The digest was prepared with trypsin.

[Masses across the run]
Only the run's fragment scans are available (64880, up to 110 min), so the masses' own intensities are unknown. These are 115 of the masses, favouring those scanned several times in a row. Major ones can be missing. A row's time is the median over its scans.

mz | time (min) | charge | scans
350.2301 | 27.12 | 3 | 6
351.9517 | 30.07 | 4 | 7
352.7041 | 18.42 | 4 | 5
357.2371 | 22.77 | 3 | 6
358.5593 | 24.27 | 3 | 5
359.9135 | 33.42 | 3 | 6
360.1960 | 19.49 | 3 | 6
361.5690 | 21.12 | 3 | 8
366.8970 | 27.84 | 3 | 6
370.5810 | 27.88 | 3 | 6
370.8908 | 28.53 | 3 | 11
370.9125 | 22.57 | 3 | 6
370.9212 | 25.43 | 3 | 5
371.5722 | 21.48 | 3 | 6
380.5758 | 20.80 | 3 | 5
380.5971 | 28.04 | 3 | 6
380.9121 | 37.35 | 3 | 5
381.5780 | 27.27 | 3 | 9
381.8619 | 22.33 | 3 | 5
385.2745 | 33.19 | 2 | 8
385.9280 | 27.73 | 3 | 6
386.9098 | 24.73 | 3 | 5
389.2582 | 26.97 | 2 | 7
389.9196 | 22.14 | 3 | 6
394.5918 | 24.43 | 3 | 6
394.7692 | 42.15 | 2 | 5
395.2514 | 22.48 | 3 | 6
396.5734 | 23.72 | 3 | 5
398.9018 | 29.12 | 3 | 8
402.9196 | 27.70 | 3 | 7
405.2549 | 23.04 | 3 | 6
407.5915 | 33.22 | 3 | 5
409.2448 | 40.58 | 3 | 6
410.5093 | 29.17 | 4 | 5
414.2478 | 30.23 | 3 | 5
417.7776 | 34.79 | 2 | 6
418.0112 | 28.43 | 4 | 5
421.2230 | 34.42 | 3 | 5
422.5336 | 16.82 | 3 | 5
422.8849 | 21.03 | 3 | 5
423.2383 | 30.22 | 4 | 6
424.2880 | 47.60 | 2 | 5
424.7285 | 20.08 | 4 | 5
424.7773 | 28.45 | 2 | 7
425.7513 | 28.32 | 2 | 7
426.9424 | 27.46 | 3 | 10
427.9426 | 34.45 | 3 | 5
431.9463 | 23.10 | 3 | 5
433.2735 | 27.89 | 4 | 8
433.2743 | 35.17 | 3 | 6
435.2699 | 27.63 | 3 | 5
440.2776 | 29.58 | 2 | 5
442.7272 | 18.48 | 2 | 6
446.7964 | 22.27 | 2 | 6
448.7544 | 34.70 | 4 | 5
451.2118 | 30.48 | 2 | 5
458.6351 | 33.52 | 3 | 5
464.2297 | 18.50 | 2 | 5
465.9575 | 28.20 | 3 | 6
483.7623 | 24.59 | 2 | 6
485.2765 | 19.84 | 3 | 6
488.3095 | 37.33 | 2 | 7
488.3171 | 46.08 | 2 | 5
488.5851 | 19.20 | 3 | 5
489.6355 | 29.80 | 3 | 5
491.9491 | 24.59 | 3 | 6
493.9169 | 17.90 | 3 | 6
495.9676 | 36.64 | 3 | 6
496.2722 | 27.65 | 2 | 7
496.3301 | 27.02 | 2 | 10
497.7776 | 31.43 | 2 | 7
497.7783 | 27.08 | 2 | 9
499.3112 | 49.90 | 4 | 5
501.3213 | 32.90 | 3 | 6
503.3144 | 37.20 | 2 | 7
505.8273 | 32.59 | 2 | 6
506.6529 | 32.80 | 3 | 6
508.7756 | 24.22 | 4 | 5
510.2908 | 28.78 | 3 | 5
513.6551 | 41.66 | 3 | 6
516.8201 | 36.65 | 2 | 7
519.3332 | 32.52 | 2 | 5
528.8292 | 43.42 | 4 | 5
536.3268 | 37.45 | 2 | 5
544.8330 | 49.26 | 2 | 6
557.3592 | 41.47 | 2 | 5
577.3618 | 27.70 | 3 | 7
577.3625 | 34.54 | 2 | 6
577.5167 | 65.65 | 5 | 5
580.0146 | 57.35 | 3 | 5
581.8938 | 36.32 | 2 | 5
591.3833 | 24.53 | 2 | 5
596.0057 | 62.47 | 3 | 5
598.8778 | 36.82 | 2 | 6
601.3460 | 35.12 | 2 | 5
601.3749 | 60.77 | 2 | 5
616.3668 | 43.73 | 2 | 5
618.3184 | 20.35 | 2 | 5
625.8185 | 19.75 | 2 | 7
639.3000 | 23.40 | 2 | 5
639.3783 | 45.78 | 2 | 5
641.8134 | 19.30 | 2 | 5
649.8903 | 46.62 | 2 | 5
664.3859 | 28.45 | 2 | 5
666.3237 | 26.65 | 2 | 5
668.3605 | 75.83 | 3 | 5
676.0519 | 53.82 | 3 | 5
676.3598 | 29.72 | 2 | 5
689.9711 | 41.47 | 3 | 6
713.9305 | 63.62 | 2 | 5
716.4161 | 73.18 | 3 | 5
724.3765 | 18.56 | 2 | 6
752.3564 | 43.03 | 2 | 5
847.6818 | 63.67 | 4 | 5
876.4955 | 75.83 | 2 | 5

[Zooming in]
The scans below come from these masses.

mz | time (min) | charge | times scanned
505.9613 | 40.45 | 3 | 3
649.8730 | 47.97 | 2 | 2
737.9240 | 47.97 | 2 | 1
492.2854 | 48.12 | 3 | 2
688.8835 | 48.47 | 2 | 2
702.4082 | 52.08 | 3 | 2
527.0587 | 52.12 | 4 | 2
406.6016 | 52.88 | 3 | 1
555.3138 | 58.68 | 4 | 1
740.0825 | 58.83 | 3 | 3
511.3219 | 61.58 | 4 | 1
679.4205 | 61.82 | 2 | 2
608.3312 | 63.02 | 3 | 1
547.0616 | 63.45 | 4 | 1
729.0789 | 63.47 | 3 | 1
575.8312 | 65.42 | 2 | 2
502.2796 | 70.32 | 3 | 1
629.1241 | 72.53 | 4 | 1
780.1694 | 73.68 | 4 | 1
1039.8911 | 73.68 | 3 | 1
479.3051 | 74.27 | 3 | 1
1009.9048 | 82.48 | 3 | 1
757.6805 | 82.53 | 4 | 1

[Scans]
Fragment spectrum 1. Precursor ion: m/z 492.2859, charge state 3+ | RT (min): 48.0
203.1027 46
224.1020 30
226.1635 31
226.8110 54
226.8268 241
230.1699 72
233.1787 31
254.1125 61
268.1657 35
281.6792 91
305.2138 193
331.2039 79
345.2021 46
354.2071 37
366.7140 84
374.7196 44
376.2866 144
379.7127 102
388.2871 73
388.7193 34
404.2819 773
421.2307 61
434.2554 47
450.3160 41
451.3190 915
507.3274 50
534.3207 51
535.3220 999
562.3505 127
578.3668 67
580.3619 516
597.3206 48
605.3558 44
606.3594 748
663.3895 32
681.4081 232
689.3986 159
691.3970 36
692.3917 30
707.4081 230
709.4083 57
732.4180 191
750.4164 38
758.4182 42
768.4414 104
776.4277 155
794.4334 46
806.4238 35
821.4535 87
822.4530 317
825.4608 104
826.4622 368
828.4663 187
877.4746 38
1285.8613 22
Call: (tmtpro)-VMATSTEK(tmtpro) (confidence 0.99)
Annotation: {"451.32": "y1", "226.16": "y1²⁺", "580.36": "y2", "681.41": "y3", "768.44": "y4", "404.28": "b1", "535.32": "b2", "606.36": "b3", "707.41": "b4", "794.43": "b5", "562.35": "y2-H2O", "281.68": "y2-H2O²⁺", "689.40": "b4-H2O", "776.43": "b5-H2O", "877.47": "b6-H2O", "376.29": "a1", "507.33": "a2", "578.37": "a3", "305.21": "cleaved tag"}

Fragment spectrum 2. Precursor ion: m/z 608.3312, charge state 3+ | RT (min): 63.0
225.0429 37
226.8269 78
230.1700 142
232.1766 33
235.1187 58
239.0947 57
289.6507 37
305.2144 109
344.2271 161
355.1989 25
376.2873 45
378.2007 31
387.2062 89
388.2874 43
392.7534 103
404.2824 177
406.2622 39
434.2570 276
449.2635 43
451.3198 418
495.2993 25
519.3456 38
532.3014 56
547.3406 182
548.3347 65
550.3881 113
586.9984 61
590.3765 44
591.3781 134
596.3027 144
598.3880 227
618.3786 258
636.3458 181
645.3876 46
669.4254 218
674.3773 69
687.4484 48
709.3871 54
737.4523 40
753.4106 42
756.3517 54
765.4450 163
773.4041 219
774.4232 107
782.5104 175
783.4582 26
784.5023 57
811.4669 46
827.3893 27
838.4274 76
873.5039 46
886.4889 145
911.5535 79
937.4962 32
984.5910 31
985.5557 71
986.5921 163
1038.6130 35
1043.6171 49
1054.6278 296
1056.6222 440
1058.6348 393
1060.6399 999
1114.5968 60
Call: (tmtpro)-GSM(ox)IEVLHSNFIR (confidence 0.90)
Annotation: {"636.35": "y5", "773.40": "y6", "387.21": "y6²⁺", "886.49": "y7", "985.56": "y8", "1114.60": "y9", "449.26": "b2", "596.30": "b3", "709.39": "b4", "838.43": "b5", "937.50": "b6", "378.20": "y6-H2O²⁺", "532.30": "b3-CH4SO", "645.39": "b4-CH4SO", "873.50": "b6-CH4SO", "587.00": "p-CH4SO³⁺", "305.21": "cleaved tag"}

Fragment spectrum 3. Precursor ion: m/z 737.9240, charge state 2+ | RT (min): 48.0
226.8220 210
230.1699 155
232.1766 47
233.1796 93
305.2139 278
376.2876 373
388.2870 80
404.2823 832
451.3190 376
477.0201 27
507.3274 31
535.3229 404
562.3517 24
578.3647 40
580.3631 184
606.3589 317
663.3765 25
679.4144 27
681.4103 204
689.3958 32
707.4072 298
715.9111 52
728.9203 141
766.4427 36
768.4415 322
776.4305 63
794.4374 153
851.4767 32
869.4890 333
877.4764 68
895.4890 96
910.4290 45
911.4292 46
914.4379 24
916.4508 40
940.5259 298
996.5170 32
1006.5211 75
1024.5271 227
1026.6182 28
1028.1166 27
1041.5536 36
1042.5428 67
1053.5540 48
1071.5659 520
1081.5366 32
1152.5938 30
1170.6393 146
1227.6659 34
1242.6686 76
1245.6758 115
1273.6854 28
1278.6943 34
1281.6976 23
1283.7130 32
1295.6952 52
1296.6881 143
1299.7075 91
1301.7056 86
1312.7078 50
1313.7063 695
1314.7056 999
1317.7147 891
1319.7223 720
The same neutral mass as scan 1, in a different charge state and at about the same time. Shared peaks include that scan's b2, b3, b4, b5, y1, y2, y3 and y4.
Call: (tmtpro)-VMATSTEK(tmtpro) (confidence 0.99)
Annotation: {"451.32": "y1", "580.36": "y2", "681.41": "y3", "768.44": "y4", "869.49": "y5", "940.53": "y6", "1071.57": "y7", "404.28": "b1", "535.32": "b2", "606.36": "b3", "707.41": "b4", "794.44": "b5", "895.49": "b6", "1024.53": "b7", "562.35": "y2-H2O", "851.48": "y5-H2O", "1053.55": "y7-H2O", "689.40": "b4-H2O", "776.43": "b5-H2O", "877.48": "b6-H2O", "1006.52": "b7-H2O", "376.29": "a1", "507.33": "a2", "578.36": "a3", "679.41": "a4", "766.44": "a5", "728.92": "p-H2O²⁺", "305.21": "cleaved tag"}

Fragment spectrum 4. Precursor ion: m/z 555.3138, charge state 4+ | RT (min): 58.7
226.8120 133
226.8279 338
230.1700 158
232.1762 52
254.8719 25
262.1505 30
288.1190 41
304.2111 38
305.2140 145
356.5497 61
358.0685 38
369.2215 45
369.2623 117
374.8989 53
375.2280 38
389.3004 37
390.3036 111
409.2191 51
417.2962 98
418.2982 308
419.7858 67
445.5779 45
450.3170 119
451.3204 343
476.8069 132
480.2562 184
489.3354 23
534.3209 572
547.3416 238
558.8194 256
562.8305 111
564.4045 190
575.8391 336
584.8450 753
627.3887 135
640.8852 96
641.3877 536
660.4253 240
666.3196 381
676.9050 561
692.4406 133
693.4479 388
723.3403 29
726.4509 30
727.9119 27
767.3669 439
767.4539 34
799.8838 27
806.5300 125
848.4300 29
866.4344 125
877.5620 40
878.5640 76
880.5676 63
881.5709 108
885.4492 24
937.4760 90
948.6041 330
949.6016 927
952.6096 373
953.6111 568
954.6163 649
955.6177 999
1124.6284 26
Call: (tmtpro)-K(tmtpro)TNDTLAVTGEAFSR (confidence 0.99)
Annotation: {"262.15": "y2", "409.22": "y3", "480.26": "y4", "666.32": "y6", "767.37": "y7", "866.43": "y8", "937.48": "y9", "369.26": "b1²⁺", "419.79": "b2²⁺", "952.61": "b3", "476.81": "b3²⁺", "534.32": "b4²⁺", "584.85": "b5²⁺", "641.39": "b6²⁺", "676.91": "b7²⁺", "848.43": "y8-H2O", "575.84": "b5-H2O²⁺", "288.12": "internal TGE", "305.21": "cleaved tag"}

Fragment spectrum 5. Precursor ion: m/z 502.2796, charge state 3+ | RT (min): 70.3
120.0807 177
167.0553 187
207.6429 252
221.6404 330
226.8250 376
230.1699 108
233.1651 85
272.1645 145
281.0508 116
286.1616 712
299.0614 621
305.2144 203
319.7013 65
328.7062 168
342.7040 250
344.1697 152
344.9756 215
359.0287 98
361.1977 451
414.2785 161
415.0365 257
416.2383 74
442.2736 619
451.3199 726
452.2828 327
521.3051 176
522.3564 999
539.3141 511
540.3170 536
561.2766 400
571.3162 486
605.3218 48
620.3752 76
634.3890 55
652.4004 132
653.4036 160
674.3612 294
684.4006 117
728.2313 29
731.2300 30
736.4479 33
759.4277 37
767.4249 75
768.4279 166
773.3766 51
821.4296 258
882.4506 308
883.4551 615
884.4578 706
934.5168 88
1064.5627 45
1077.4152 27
Call: (tmtpro)-HELFIAEWR (confidence 0.99)
Annotation: {"361.20": "y2", "561.28": "y4", "674.36": "y5", "821.43": "y6", "934.52": "y7", "442.27": "b1", "221.64": "b1²⁺", "571.32": "b2", "286.16": "b2²⁺", "684.40": "b3", "342.70": "b3²⁺", "416.24": "b4²⁺", "344.17": "y2-NH3", "414.28": "a1", "120.08": "F immonium", "305.21": "cleaved tag"}

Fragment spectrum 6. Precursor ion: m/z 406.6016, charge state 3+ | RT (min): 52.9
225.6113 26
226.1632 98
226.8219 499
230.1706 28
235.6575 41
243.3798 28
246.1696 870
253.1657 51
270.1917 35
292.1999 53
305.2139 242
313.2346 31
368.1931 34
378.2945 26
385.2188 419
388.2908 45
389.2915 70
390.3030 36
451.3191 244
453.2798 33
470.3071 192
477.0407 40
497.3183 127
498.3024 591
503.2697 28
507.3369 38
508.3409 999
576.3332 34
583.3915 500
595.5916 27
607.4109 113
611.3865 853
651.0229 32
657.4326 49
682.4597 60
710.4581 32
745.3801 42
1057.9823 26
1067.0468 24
Call: LRDILVGK(tmtpro) (confidence 0.99)
Annotation: {"451.32": "y1", "226.16": "y1²⁺", "508.34": "y2", "607.41": "y3", "270.19": "b2", "385.22": "b3", "498.30": "b4", "611.39": "b5", "710.46": "b6", "253.17": "b2-NH3", "368.19": "b3-NH3", "470.31": "a4", "583.39": "a5", "682.46": "a6", "305.21": "cleaved tag"}

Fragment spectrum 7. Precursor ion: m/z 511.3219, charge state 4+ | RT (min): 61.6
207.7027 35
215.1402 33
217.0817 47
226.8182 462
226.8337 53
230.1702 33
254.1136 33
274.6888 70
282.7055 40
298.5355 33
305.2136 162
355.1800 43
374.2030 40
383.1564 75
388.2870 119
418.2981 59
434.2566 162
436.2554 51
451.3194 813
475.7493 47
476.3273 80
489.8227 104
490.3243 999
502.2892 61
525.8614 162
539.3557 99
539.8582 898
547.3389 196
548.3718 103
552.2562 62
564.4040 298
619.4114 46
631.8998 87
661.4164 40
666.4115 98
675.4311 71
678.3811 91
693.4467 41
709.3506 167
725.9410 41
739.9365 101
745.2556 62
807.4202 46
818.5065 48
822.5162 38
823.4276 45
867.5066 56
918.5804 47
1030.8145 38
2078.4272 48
Call: (tmtpro)-ELK(tmtpro)VPSSELK(tmtpro) (confidence 0.99)
Annotation: {"451.32": "y1", "564.40": "y2", "282.71": "y2²⁺", "693.45": "y3", "867.51": "y5", "434.26": "b1", "547.34": "b2", "490.32": "b3²⁺", "539.86": "b4²⁺", "631.90": "b6²⁺", "739.94": "b8²⁺", "675.43": "y3-H2O", "666.41": "b7-H2O²⁺", "217.08": "internal SE", "305.21": "cleaved tag"}

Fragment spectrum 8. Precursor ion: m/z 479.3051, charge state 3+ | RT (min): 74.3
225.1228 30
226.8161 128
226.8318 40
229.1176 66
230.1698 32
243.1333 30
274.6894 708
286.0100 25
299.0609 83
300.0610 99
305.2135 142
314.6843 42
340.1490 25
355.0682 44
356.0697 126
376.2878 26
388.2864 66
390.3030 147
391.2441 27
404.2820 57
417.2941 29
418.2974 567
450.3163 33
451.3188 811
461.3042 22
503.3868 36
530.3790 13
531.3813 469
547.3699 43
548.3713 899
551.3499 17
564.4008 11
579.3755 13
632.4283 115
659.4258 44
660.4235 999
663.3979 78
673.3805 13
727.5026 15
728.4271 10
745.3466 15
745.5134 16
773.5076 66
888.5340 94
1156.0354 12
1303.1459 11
Call: (tmtpro)-ILEIDPK(tmtpro) (confidence 0.99)
Annotation: {"451.32": "y1", "548.37": "y2", "274.69": "y2²⁺", "663.40": "y3", "418.30": "b1", "531.38": "b2", "660.42": "b3", "773.51": "b4", "888.53": "b5", "390.30": "a1", "503.39": "a2", "632.43": "a3", "745.51": "a4", "225.12": "internal LE-H2O", "229.12": "internal ID", "243.13": "internal LE", "305.21": "cleaved tag"}

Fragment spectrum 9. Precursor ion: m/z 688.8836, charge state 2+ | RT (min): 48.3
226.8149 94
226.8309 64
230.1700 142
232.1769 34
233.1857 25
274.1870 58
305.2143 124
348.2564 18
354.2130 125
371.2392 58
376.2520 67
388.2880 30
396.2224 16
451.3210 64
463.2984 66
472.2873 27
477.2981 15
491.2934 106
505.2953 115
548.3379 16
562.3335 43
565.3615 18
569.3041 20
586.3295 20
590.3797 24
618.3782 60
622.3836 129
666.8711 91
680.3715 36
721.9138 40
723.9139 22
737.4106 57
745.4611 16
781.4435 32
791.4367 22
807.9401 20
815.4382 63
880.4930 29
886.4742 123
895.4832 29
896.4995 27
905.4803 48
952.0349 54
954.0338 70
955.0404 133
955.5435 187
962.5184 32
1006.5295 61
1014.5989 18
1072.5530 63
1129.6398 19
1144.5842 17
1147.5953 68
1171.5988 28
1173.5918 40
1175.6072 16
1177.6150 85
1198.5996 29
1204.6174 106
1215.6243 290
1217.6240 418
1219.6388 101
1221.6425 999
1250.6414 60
Call: (tmtpro)-WAQTNTPVR (confidence 0.99)
Annotation: {"274.19": "y2", "371.24": "y3", "472.29": "y4", "586.33": "y5", "815.44": "y7", "886.47": "y8", "491.29": "b1", "562.33": "b2", "791.44": "b4", "905.48": "b5", "1006.53": "b6", "354.21": "y3-NH3", "569.30": "y5-NH3", "463.30": "a1", "680.37": "p-NH3²⁺", "305.21": "cleaved tag"}

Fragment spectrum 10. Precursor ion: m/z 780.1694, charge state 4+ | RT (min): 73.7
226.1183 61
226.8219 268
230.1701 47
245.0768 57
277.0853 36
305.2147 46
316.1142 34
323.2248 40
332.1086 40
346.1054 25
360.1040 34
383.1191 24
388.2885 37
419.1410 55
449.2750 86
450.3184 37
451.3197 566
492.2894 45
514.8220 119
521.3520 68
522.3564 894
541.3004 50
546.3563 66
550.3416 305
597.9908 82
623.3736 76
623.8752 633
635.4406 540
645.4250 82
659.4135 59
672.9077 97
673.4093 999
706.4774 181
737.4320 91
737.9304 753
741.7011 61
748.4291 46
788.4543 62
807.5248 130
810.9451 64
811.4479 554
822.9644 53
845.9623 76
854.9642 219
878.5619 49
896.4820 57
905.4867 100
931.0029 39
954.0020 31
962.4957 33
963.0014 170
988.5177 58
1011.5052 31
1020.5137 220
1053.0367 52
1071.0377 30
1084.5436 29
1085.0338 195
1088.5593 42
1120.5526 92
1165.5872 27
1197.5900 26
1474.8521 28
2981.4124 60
Call: (tmtpro)-SK(tmtpro)GFAFVEM(ox)STDDEAATAIAK(tmtpro) (confidence 0.99)
Annotation: {"451.32": "y1", "522.36": "y2", "635.44": "y3", "706.48": "y4", "807.52": "y5", "878.56": "y6", "514.82": "b4²⁺", "550.34": "b5²⁺", "623.88": "b6²⁺", "673.41": "b7²⁺", "1474.85": "b8", "737.93": "b8²⁺", "811.45": "b9²⁺", "854.96": "b10²⁺", "905.49": "b11²⁺", "963.00": "b12²⁺", "1020.51": "b13²⁺", "1085.03": "b14²⁺", "1120.55": "b15²⁺", "845.96": "b10-H2O²⁺", "896.48": "b11-H2O²⁺", "954.00": "b12-H2O²⁺", "1011.51": "b13-H2O²⁺", "1197.59": "b17-H2O²⁺", "245.08": "internal DE", "277.09": "internal EM(ox)", "316.11": "internal DEA", "332.11": "internal TDD", "360.10": "internal DDE", "419.14": "internal STDD", "305.21": "cleaved tag"}

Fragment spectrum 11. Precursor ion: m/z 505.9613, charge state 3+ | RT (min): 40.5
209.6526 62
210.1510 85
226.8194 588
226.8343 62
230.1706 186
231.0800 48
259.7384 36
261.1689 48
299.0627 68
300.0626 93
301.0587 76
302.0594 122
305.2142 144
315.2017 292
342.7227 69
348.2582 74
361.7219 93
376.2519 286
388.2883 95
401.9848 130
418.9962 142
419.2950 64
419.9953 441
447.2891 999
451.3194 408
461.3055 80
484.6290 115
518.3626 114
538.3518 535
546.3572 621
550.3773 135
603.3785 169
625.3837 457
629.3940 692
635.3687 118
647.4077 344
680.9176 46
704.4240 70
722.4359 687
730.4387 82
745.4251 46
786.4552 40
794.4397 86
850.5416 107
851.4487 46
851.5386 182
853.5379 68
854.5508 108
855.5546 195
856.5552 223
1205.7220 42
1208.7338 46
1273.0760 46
Call: (tmtpro)-AAVTM(ox)PSSK(tmtpro) (confidence 0.99)
Annotation: {"451.32": "y1", "538.35": "y2", "625.38": "y3", "722.44": "y4", "361.72": "y4²⁺", "376.25": "b1", "447.29": "b2", "546.36": "b3", "647.41": "b4", "794.44": "b5", "261.17": "y2-NH3²⁺", "704.42": "y4-H2O", "629.39": "b4-H2O", "730.44": "b5-CH4SO", "348.26": "a1", "419.30": "a2", "518.36": "a3", "484.63": "p-CH4SO³⁺", "305.21": "cleaved tag"}

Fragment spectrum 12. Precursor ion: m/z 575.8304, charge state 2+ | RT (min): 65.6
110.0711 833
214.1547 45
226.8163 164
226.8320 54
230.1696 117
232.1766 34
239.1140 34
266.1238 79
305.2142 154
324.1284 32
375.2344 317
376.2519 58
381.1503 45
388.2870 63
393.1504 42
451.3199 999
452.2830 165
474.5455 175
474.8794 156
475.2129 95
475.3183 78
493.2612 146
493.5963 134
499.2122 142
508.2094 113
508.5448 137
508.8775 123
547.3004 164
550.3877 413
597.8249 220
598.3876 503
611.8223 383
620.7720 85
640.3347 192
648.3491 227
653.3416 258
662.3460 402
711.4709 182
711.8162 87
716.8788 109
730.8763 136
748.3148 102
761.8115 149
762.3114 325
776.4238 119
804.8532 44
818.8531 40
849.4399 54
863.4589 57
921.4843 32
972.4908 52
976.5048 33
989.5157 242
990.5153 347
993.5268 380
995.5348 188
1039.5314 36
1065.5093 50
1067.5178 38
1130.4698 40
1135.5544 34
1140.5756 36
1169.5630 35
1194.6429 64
Call: (tmtpro)-AVWDSLR (confidence 0.85)
Annotation: {"375.23": "y3", "376.25": "b1", "475.32": "b2", "776.42": "b4", "863.46": "b5", "305.21": "cleaved tag"}

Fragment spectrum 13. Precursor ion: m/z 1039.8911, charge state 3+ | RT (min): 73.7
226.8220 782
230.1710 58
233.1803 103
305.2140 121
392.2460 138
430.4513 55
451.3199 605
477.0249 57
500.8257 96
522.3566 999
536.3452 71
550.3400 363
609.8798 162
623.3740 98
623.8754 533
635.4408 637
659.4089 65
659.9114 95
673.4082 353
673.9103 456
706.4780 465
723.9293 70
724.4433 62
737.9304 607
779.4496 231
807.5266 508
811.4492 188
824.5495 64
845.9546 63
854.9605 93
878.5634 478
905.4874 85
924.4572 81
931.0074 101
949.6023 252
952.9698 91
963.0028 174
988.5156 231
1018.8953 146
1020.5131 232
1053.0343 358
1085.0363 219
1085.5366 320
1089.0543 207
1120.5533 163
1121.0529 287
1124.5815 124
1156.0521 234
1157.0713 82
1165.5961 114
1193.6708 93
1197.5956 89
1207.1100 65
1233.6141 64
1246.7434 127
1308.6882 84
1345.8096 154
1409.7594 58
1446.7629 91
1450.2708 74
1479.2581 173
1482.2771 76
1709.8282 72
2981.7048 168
Same neutral mass as scan 10, at another charge and at about the same time. The peaks in common include that scan's b14²⁺, b15²⁺, y1, y2, y3, y4, y5 and y6.
Call: (tmtpro)-SK(tmtpro)GFAFVEM(ox)STDDEAATAIAK(tmtpro) (confidence 0.99)
Annotation: {"451.32": "y1", "522.36": "y2", "635.44": "y3", "706.48": "y4", "807.53": "y5", "878.56": "y6", "949.60": "y7", "1193.67": "y9", "1308.69": "y10", "392.25": "b1", "824.55": "b2", "550.34": "b5²⁺", "1246.74": "b6", "623.88": "b6²⁺", "1345.81": "b7", "673.41": "b7²⁺", "737.93": "b8²⁺", "811.45": "b9²⁺", "854.96": "b10²⁺", "905.49": "b11²⁺", "963.00": "b12²⁺", "1020.51": "b13²⁺", "1085.04": "b14²⁺", "1120.55": "b15²⁺", "845.95": "b10-H2O²⁺", "1197.60": "b17-H2O²⁺", "305.21": "cleaved tag", "673.91": "b7²⁺ 13C", "1085.54": "b14²⁺ 13C", "1121.05": "b15²⁺ 13C"}

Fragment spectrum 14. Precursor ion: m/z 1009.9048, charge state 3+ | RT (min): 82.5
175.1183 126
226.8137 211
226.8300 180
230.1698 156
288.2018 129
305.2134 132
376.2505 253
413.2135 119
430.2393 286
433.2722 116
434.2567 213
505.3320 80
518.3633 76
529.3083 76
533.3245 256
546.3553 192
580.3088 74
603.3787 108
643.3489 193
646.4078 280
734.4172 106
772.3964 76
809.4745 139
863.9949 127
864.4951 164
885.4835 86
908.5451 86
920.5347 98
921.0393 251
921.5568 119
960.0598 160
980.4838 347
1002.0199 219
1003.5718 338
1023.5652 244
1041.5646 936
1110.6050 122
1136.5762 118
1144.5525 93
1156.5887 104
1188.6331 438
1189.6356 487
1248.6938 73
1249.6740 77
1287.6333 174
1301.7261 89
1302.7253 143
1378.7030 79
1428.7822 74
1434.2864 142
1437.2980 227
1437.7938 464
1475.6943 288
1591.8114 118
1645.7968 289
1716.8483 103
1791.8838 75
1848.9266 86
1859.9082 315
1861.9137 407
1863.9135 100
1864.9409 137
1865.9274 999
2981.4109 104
Call: (tmtpro)-EVIYVDSPSK(tmtpro)LPAVNNIYELR (confidence 0.99)
Annotation: {"175.12": "y1", "288.20": "y2", "580.31": "y4", "1188.63": "y10", "1301.73": "y11", "434.26": "b1", "533.32": "b2", "646.41": "b3", "809.47": "b4", "908.55": "b5", "1023.57": "b6", "1110.61": "b7", "863.99": "b10²⁺", "920.53": "b11²⁺", "1189.64": "b8-H2O", "960.06": "b12-H2O²⁺", "505.33": "a2", "305.21": "cleaved tag", "864.50": "b10²⁺ 13C"}

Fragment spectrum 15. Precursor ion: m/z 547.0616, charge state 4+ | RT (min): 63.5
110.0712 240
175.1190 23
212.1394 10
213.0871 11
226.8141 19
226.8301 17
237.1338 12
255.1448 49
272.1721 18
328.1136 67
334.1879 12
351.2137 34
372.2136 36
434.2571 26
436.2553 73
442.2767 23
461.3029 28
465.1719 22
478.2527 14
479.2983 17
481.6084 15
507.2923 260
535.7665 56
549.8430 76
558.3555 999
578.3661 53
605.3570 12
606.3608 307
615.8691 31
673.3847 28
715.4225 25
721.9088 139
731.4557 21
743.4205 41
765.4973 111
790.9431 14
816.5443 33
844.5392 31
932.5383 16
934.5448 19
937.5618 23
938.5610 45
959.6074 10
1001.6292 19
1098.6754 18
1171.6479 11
Call: (tmtpro)-MAVHPDDPPRPILGLPR (confidence 0.99)
Annotation: {"175.12": "y1", "272.17": "y2", "442.28": "y4", "765.50": "y7", "461.30": "y8²⁺", "558.36": "y10²⁺", "615.87": "y11²⁺", "673.38": "y12²⁺", "721.91": "y13²⁺", "481.61": "y13³⁺", "436.26": "b1", "507.29": "b2", "606.36": "b3", "743.42": "b4", "372.21": "b4²⁺", "478.25": "b6²⁺", "535.77": "b7²⁺", "255.14": "y2-NH3", "1001.63": "y9-NH3", "1098.68": "y10-NH3", "549.84": "y10-NH3²⁺", "479.30": "a2", "578.37": "a3", "715.42": "a4", "213.09": "internal PD", "237.13": "internal VH", "328.11": "internal PDD", "334.19": "internal VHP", "351.21": "internal PPR", "465.17": "internal HPDD", "110.07": "H immonium"}

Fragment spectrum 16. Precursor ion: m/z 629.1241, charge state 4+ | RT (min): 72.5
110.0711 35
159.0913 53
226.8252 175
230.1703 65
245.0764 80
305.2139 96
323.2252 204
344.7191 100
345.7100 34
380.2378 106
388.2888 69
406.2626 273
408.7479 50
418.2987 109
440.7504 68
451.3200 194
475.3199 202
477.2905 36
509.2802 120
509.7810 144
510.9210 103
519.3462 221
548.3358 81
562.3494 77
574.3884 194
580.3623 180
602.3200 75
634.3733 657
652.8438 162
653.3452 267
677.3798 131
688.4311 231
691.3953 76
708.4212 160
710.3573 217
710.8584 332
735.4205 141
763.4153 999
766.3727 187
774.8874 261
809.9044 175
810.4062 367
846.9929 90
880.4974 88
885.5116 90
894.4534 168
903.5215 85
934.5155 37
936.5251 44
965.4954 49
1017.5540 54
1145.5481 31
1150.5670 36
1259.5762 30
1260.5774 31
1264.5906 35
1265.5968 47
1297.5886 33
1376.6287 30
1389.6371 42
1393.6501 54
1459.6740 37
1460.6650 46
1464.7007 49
Call: (tmtpro)-IGVNAGSLEK(tmtpro)DLQEK(tmtpro) (confidence 0.99)
Annotation: {"451.32": "y1", "580.36": "y2", "708.42": "y3", "936.53": "y5", "418.30": "b1", "475.32": "b2", "574.39": "b3", "688.43": "b4", "903.52": "b7", "846.99": "b11²⁺", "562.35": "y2-H2O", "691.40": "y3-NH3", "345.71": "y3-H2O²⁺", "885.51": "b7-H2O", "677.38": "internal EK(tmtpro)D", "305.21": "cleaved tag"}

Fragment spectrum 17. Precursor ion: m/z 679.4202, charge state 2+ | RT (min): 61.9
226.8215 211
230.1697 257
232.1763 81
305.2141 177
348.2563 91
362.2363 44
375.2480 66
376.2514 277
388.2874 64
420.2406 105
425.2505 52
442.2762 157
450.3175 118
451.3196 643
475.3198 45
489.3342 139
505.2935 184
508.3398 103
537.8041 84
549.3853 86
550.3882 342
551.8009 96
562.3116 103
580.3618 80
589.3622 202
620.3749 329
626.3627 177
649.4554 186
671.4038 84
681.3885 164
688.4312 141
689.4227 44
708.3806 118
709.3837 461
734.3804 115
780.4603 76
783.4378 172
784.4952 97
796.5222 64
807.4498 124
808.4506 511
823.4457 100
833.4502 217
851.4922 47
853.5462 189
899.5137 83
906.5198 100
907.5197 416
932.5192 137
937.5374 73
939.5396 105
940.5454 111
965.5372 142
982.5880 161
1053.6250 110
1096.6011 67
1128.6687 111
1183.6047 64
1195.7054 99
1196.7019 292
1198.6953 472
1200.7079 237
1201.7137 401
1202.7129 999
Call: (tmtpro)-AEGFVVK(tmtpro) (confidence 0.99)
Annotation: {"451.32": "y1", "550.39": "y2", "649.46": "y3", "796.52": "y4", "853.55": "y5", "982.59": "y6", "376.25": "b1", "505.29": "b2", "562.31": "b3", "709.38": "b4", "808.45": "b5", "907.52": "b6", "348.26": "a1", "681.39": "a4", "780.46": "a5", "305.21": "cleaved tag"}

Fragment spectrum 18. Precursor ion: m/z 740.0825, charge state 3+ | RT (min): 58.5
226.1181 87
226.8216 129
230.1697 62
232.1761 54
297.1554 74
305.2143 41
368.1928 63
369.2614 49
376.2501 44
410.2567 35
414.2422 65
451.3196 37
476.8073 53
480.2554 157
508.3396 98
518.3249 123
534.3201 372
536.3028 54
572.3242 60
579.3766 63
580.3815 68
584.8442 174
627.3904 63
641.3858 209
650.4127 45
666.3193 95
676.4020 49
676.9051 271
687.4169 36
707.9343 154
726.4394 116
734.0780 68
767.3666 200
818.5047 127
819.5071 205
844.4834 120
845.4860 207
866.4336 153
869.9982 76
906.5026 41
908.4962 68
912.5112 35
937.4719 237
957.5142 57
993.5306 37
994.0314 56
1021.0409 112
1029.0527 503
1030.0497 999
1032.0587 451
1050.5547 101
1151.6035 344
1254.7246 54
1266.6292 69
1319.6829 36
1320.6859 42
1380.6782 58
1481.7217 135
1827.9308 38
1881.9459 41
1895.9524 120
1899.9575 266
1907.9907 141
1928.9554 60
Same neutral mass as scan 4, in a different charge state and at about the same time. Recurring here: scan 4's b5²⁺, b6²⁺, b7²⁺, y4, y6, y7, y8 and y9.
Call: (tmtpro)-K(tmtpro)TNDTLAVTGEAFSR (confidence 0.99)
Annotation: {"480.26": "y4", "666.32": "y6", "767.37": "y7", "866.43": "y8", "937.47": "y9", "1050.55": "y10", "1151.60": "y11", "1266.63": "y12", "1380.68": "y13", "1481.72": "y14", "369.26": "b1²⁺", "476.81": "b3²⁺", "534.32": "b4²⁺", "584.84": "b5²⁺", "641.39": "b6²⁺", "676.91": "b7²⁺", "726.44": "b8²⁺", "870.00": "b11²⁺", "734.08": "p-H2O³⁺", "305.21": "cleaved tag"}

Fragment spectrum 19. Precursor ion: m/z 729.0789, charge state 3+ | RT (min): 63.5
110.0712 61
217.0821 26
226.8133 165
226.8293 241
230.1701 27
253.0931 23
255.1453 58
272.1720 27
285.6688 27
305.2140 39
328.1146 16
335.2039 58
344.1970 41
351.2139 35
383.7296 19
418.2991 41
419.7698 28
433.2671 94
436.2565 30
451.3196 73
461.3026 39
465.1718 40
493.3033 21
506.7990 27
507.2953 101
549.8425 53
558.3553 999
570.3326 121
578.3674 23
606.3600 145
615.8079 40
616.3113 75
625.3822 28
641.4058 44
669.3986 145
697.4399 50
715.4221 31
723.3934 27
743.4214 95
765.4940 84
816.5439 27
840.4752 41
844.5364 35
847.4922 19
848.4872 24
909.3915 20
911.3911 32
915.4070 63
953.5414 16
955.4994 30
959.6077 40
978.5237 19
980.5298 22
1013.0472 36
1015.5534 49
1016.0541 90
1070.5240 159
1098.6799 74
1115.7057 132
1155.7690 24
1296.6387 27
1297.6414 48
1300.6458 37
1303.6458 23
The same neutral mass as scan 15, in a different charge state and at about the same time. Shared peaks include scan 15's b1, b2, b3, b4, y2, y7, y8²⁺ and y10²⁺.
Call: (tmtpro)-MAVHPDDPPRPILGLPR (confidence 0.99)
Annotation: {"272.17": "y2", "765.49": "y7", "461.30": "y8²⁺", "1115.71": "y10", "558.36": "y10²⁺", "436.26": "b1", "507.30": "b2", "606.36": "b3", "743.42": "b4", "840.48": "b5", "955.50": "b6", "1070.52": "b7", "255.15": "y2-NH3", "1098.68": "y10-NH3", "549.84": "y10-NH3²⁺", "578.37": "a3", "715.42": "a4", "328.11": "internal PDD", "351.21": "internal PPR", "465.17": "internal HPDD", "110.07": "H immonium", "305.21": "cleaved tag"}

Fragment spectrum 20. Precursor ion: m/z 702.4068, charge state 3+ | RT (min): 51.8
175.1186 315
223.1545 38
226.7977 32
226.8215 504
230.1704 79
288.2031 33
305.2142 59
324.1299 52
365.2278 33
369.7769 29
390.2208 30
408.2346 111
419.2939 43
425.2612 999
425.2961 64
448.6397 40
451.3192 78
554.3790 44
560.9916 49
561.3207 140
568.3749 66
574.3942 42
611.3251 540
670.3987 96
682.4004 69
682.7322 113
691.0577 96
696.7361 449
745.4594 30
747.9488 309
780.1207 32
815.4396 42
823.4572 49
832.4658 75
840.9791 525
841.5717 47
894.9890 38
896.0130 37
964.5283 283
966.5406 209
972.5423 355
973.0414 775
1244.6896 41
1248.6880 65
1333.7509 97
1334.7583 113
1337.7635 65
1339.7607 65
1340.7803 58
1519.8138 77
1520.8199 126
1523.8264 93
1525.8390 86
Call: (tmtpro)-RLEK(tmtpro)PFDADHLR (confidence 0.98)
Annotation: {"175.12": "y1", "288.20": "y2", "425.26": "y3", "611.33": "y5", "574.39": "b2", "568.37": "b4²⁺", "747.95": "b7²⁺", "840.98": "b9²⁺", "408.23": "y3-NH3", "832.47": "b9-NH3²⁺", "696.74": "p-NH3³⁺", "324.13": "internal ADH", "305.21": "cleaved tag"}

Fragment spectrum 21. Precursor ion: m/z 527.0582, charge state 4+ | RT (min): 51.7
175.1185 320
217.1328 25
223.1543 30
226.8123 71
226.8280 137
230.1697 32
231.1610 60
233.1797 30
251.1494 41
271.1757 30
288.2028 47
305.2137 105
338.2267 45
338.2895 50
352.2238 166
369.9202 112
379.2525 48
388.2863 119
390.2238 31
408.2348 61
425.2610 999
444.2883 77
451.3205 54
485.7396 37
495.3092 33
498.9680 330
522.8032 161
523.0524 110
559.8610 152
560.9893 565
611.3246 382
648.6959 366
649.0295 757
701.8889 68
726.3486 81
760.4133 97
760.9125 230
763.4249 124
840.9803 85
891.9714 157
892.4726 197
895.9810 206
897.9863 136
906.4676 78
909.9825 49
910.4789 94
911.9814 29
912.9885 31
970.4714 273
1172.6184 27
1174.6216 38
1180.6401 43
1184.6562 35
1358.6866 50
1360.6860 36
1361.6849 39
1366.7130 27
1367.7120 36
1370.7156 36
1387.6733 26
Same neutral mass as scan 20, at another charge and at about the same time. The peaks in common include that scan's b9²⁺, y1, y2, y3 and y5.
Call: (tmtpro)-RLEK(tmtpro)PFDADHLR (confidence 0.99)
Annotation: {"175.12": "y1", "288.20": "y2", "425.26": "y3", "611.32": "y5", "726.35": "y6", "970.47": "y8", "485.74": "y8²⁺", "701.89": "y9²⁺", "231.16": "b1²⁺", "352.22": "b3²⁺", "379.25": "b4³⁺", "498.97": "b7³⁺", "840.98": "b9²⁺", "560.99": "b9³⁺", "271.18": "y2-NH3", "408.23": "y3-NH3", "559.86": "b4-NH3²⁺", "522.80": "p-NH3⁴⁺", "223.15": "internal HL-CO", "251.15": "internal HL", "305.21": "cleaved tag", "523.05": "p-NH3⁴⁺ 13C"}

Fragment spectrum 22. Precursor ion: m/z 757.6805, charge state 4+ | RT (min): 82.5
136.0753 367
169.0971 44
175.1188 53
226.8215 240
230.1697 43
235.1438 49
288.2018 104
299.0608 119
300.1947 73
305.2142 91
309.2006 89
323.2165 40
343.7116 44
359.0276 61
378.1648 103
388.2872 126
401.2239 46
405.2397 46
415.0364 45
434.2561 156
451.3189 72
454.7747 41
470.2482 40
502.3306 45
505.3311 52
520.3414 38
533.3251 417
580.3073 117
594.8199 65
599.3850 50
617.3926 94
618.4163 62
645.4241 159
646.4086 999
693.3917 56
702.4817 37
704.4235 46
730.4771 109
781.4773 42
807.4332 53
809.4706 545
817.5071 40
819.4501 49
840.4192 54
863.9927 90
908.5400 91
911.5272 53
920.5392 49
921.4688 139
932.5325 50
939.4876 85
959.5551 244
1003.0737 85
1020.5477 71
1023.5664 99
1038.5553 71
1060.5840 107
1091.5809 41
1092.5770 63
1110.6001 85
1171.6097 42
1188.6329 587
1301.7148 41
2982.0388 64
Same neutral mass as scan 14, in a different charge state and at about the same time. Recurring here: scan 14's b7, b10²⁺, b11²⁺, y1, y2, y4, y10 and y11.
Call: (tmtpro)-EVIYVDSPSK(tmtpro)LPAVNNIYELR (confidence 0.99)
Annotation: {"175.12": "y1", "288.20": "y2", "580.31": "y4", "693.39": "y5", "807.43": "y6", "921.47": "y7", "1020.55": "y8", "1091.58": "y9", "1188.63": "y10", "594.82": "y10²⁺", "1301.71": "y11", "959.56": "y14²⁺", "1003.07": "y15²⁺", "1060.58": "y16²⁺", "434.26": "b1", "533.33": "b2", "646.41": "b3", "809.47": "b4", "908.54": "b5", "1023.57": "b6", "1110.60": "b7", "863.99": "b10²⁺", "920.54": "b11²⁺", "1171.61": "y10-NH3", "1092.58": "b7-H2O", "911.53": "b11-H2O²⁺", "505.33": "a2", "618.42": "a3", "781.48": "a4", "169.10": "internal PA", "378.16": "internal YVD", "502.33": "internal SK(tmtpro)-H2O", "520.34": "internal SK(tmtpro)", "599.39": "internal PSK(tmtpro)-H2O", "617.39": "internal PSK(tmtpro)", "704.42": "internal SPSK(tmtpro)", "730.48": "internal PSK(tmtpro)L", "136.08": "Y immonium", "305.21": "cleaved tag"}
Probably mixed in: (tmtpro)-YADWVVVQEYAPPK(tmtpro) (3+), giving y1 451.32, y3 645.42, b4 840.42, b5 939.49, b6 1038.56

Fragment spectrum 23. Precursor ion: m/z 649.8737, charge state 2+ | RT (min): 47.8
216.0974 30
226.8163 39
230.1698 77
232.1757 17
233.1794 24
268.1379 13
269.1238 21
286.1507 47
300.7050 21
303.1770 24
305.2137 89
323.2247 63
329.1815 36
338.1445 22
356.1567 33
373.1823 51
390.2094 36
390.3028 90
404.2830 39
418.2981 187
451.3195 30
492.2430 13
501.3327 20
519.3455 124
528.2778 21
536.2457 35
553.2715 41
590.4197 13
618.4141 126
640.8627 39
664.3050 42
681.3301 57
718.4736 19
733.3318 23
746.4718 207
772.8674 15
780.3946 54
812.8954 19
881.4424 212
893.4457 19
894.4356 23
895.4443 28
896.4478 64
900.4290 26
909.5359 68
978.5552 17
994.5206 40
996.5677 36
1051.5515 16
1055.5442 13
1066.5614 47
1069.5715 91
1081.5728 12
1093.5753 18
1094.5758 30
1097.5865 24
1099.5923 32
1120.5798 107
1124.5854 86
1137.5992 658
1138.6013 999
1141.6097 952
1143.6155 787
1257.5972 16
Call: (tmtpro)-ITVQYSQR (confidence 0.99)
Annotation: {"303.18": "y2", "390.21": "y3", "553.27": "y4", "681.33": "y5", "780.39": "y6", "881.44": "y7", "418.30": "b1", "519.35": "b2", "618.41": "b3", "746.47": "b4", "909.54": "b5", "996.57": "b6", "286.15": "y2-NH3", "373.18": "y3-NH3", "536.25": "y4-NH3", "268.14": "y4-H2O²⁺", "664.31": "y5-NH3", "501.33": "b2-H2O", "978.56": "b6-H2O", "390.30": "a1", "590.42": "a3", "718.47": "a4", "640.86": "p-H2O²⁺", "329.18": "internal TVQ", "492.24": "internal TVQY", "305.21": "cleaved tag"}

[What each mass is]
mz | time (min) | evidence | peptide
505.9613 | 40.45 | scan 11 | (tmtpro)-AAVTM(ox)PSSK(tmtpro)
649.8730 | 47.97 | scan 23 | (tmtpro)-ITVQYSQR
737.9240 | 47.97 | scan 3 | (tmtpro)-VMATSTEK(tmtpro)
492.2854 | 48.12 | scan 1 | (tmtpro)-VMATSTEK(tmtpro)
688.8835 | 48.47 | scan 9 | (tmtpro)-WAQTNTPVR
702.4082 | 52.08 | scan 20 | (tmtpro)-RLEK(tmtpro)PFDADHLR
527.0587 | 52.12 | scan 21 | (tmtpro)-RLEK(tmtpro)PFDADHLR
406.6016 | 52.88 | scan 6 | LRDILVGK(tmtpro)
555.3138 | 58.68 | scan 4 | (tmtpro)-K(tmtpro)TNDTLAVTGEAFSR
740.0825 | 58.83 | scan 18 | (tmtpro)-K(tmtpro)TNDTLAVTGEAFSR
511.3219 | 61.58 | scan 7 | (tmtpro)-ELK(tmtpro)VPSSELK(tmtpro)
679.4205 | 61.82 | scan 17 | (tmtpro)-AEGFVVK(tmtpro)
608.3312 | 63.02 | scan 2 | (tmtpro)-GSM(ox)IEVLHSNFIR
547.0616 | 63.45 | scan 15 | (tmtpro)-MAVHPDDPPRPILGLPR
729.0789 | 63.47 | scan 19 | (tmtpro)-MAVHPDDPPRPILGLPR
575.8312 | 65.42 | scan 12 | (tmtpro)-AVWDSLR
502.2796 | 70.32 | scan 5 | (tmtpro)-HELFIAEWR
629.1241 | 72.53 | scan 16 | (tmtpro)-IGVNAGSLEK(tmtpro)DLQEK(tmtpro)
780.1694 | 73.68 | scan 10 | (tmtpro)-SK(tmtpro)GFAFVEM(ox)STDDEAATAIAK(tmtpro)
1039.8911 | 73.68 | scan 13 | (tmtpro)-SK(tmtpro)GFAFVEM(ox)STDDEAATAIAK(tmtpro)
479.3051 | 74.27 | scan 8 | (tmtpro)-ILEIDPK(tmtpro)
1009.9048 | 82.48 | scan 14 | (tmtpro)-EVIYVDSPSK(tmtpro)LPAVNNIYELR
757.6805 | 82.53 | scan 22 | (tmtpro)-EVIYVDSPSK(tmtpro)LPAVNNIYELR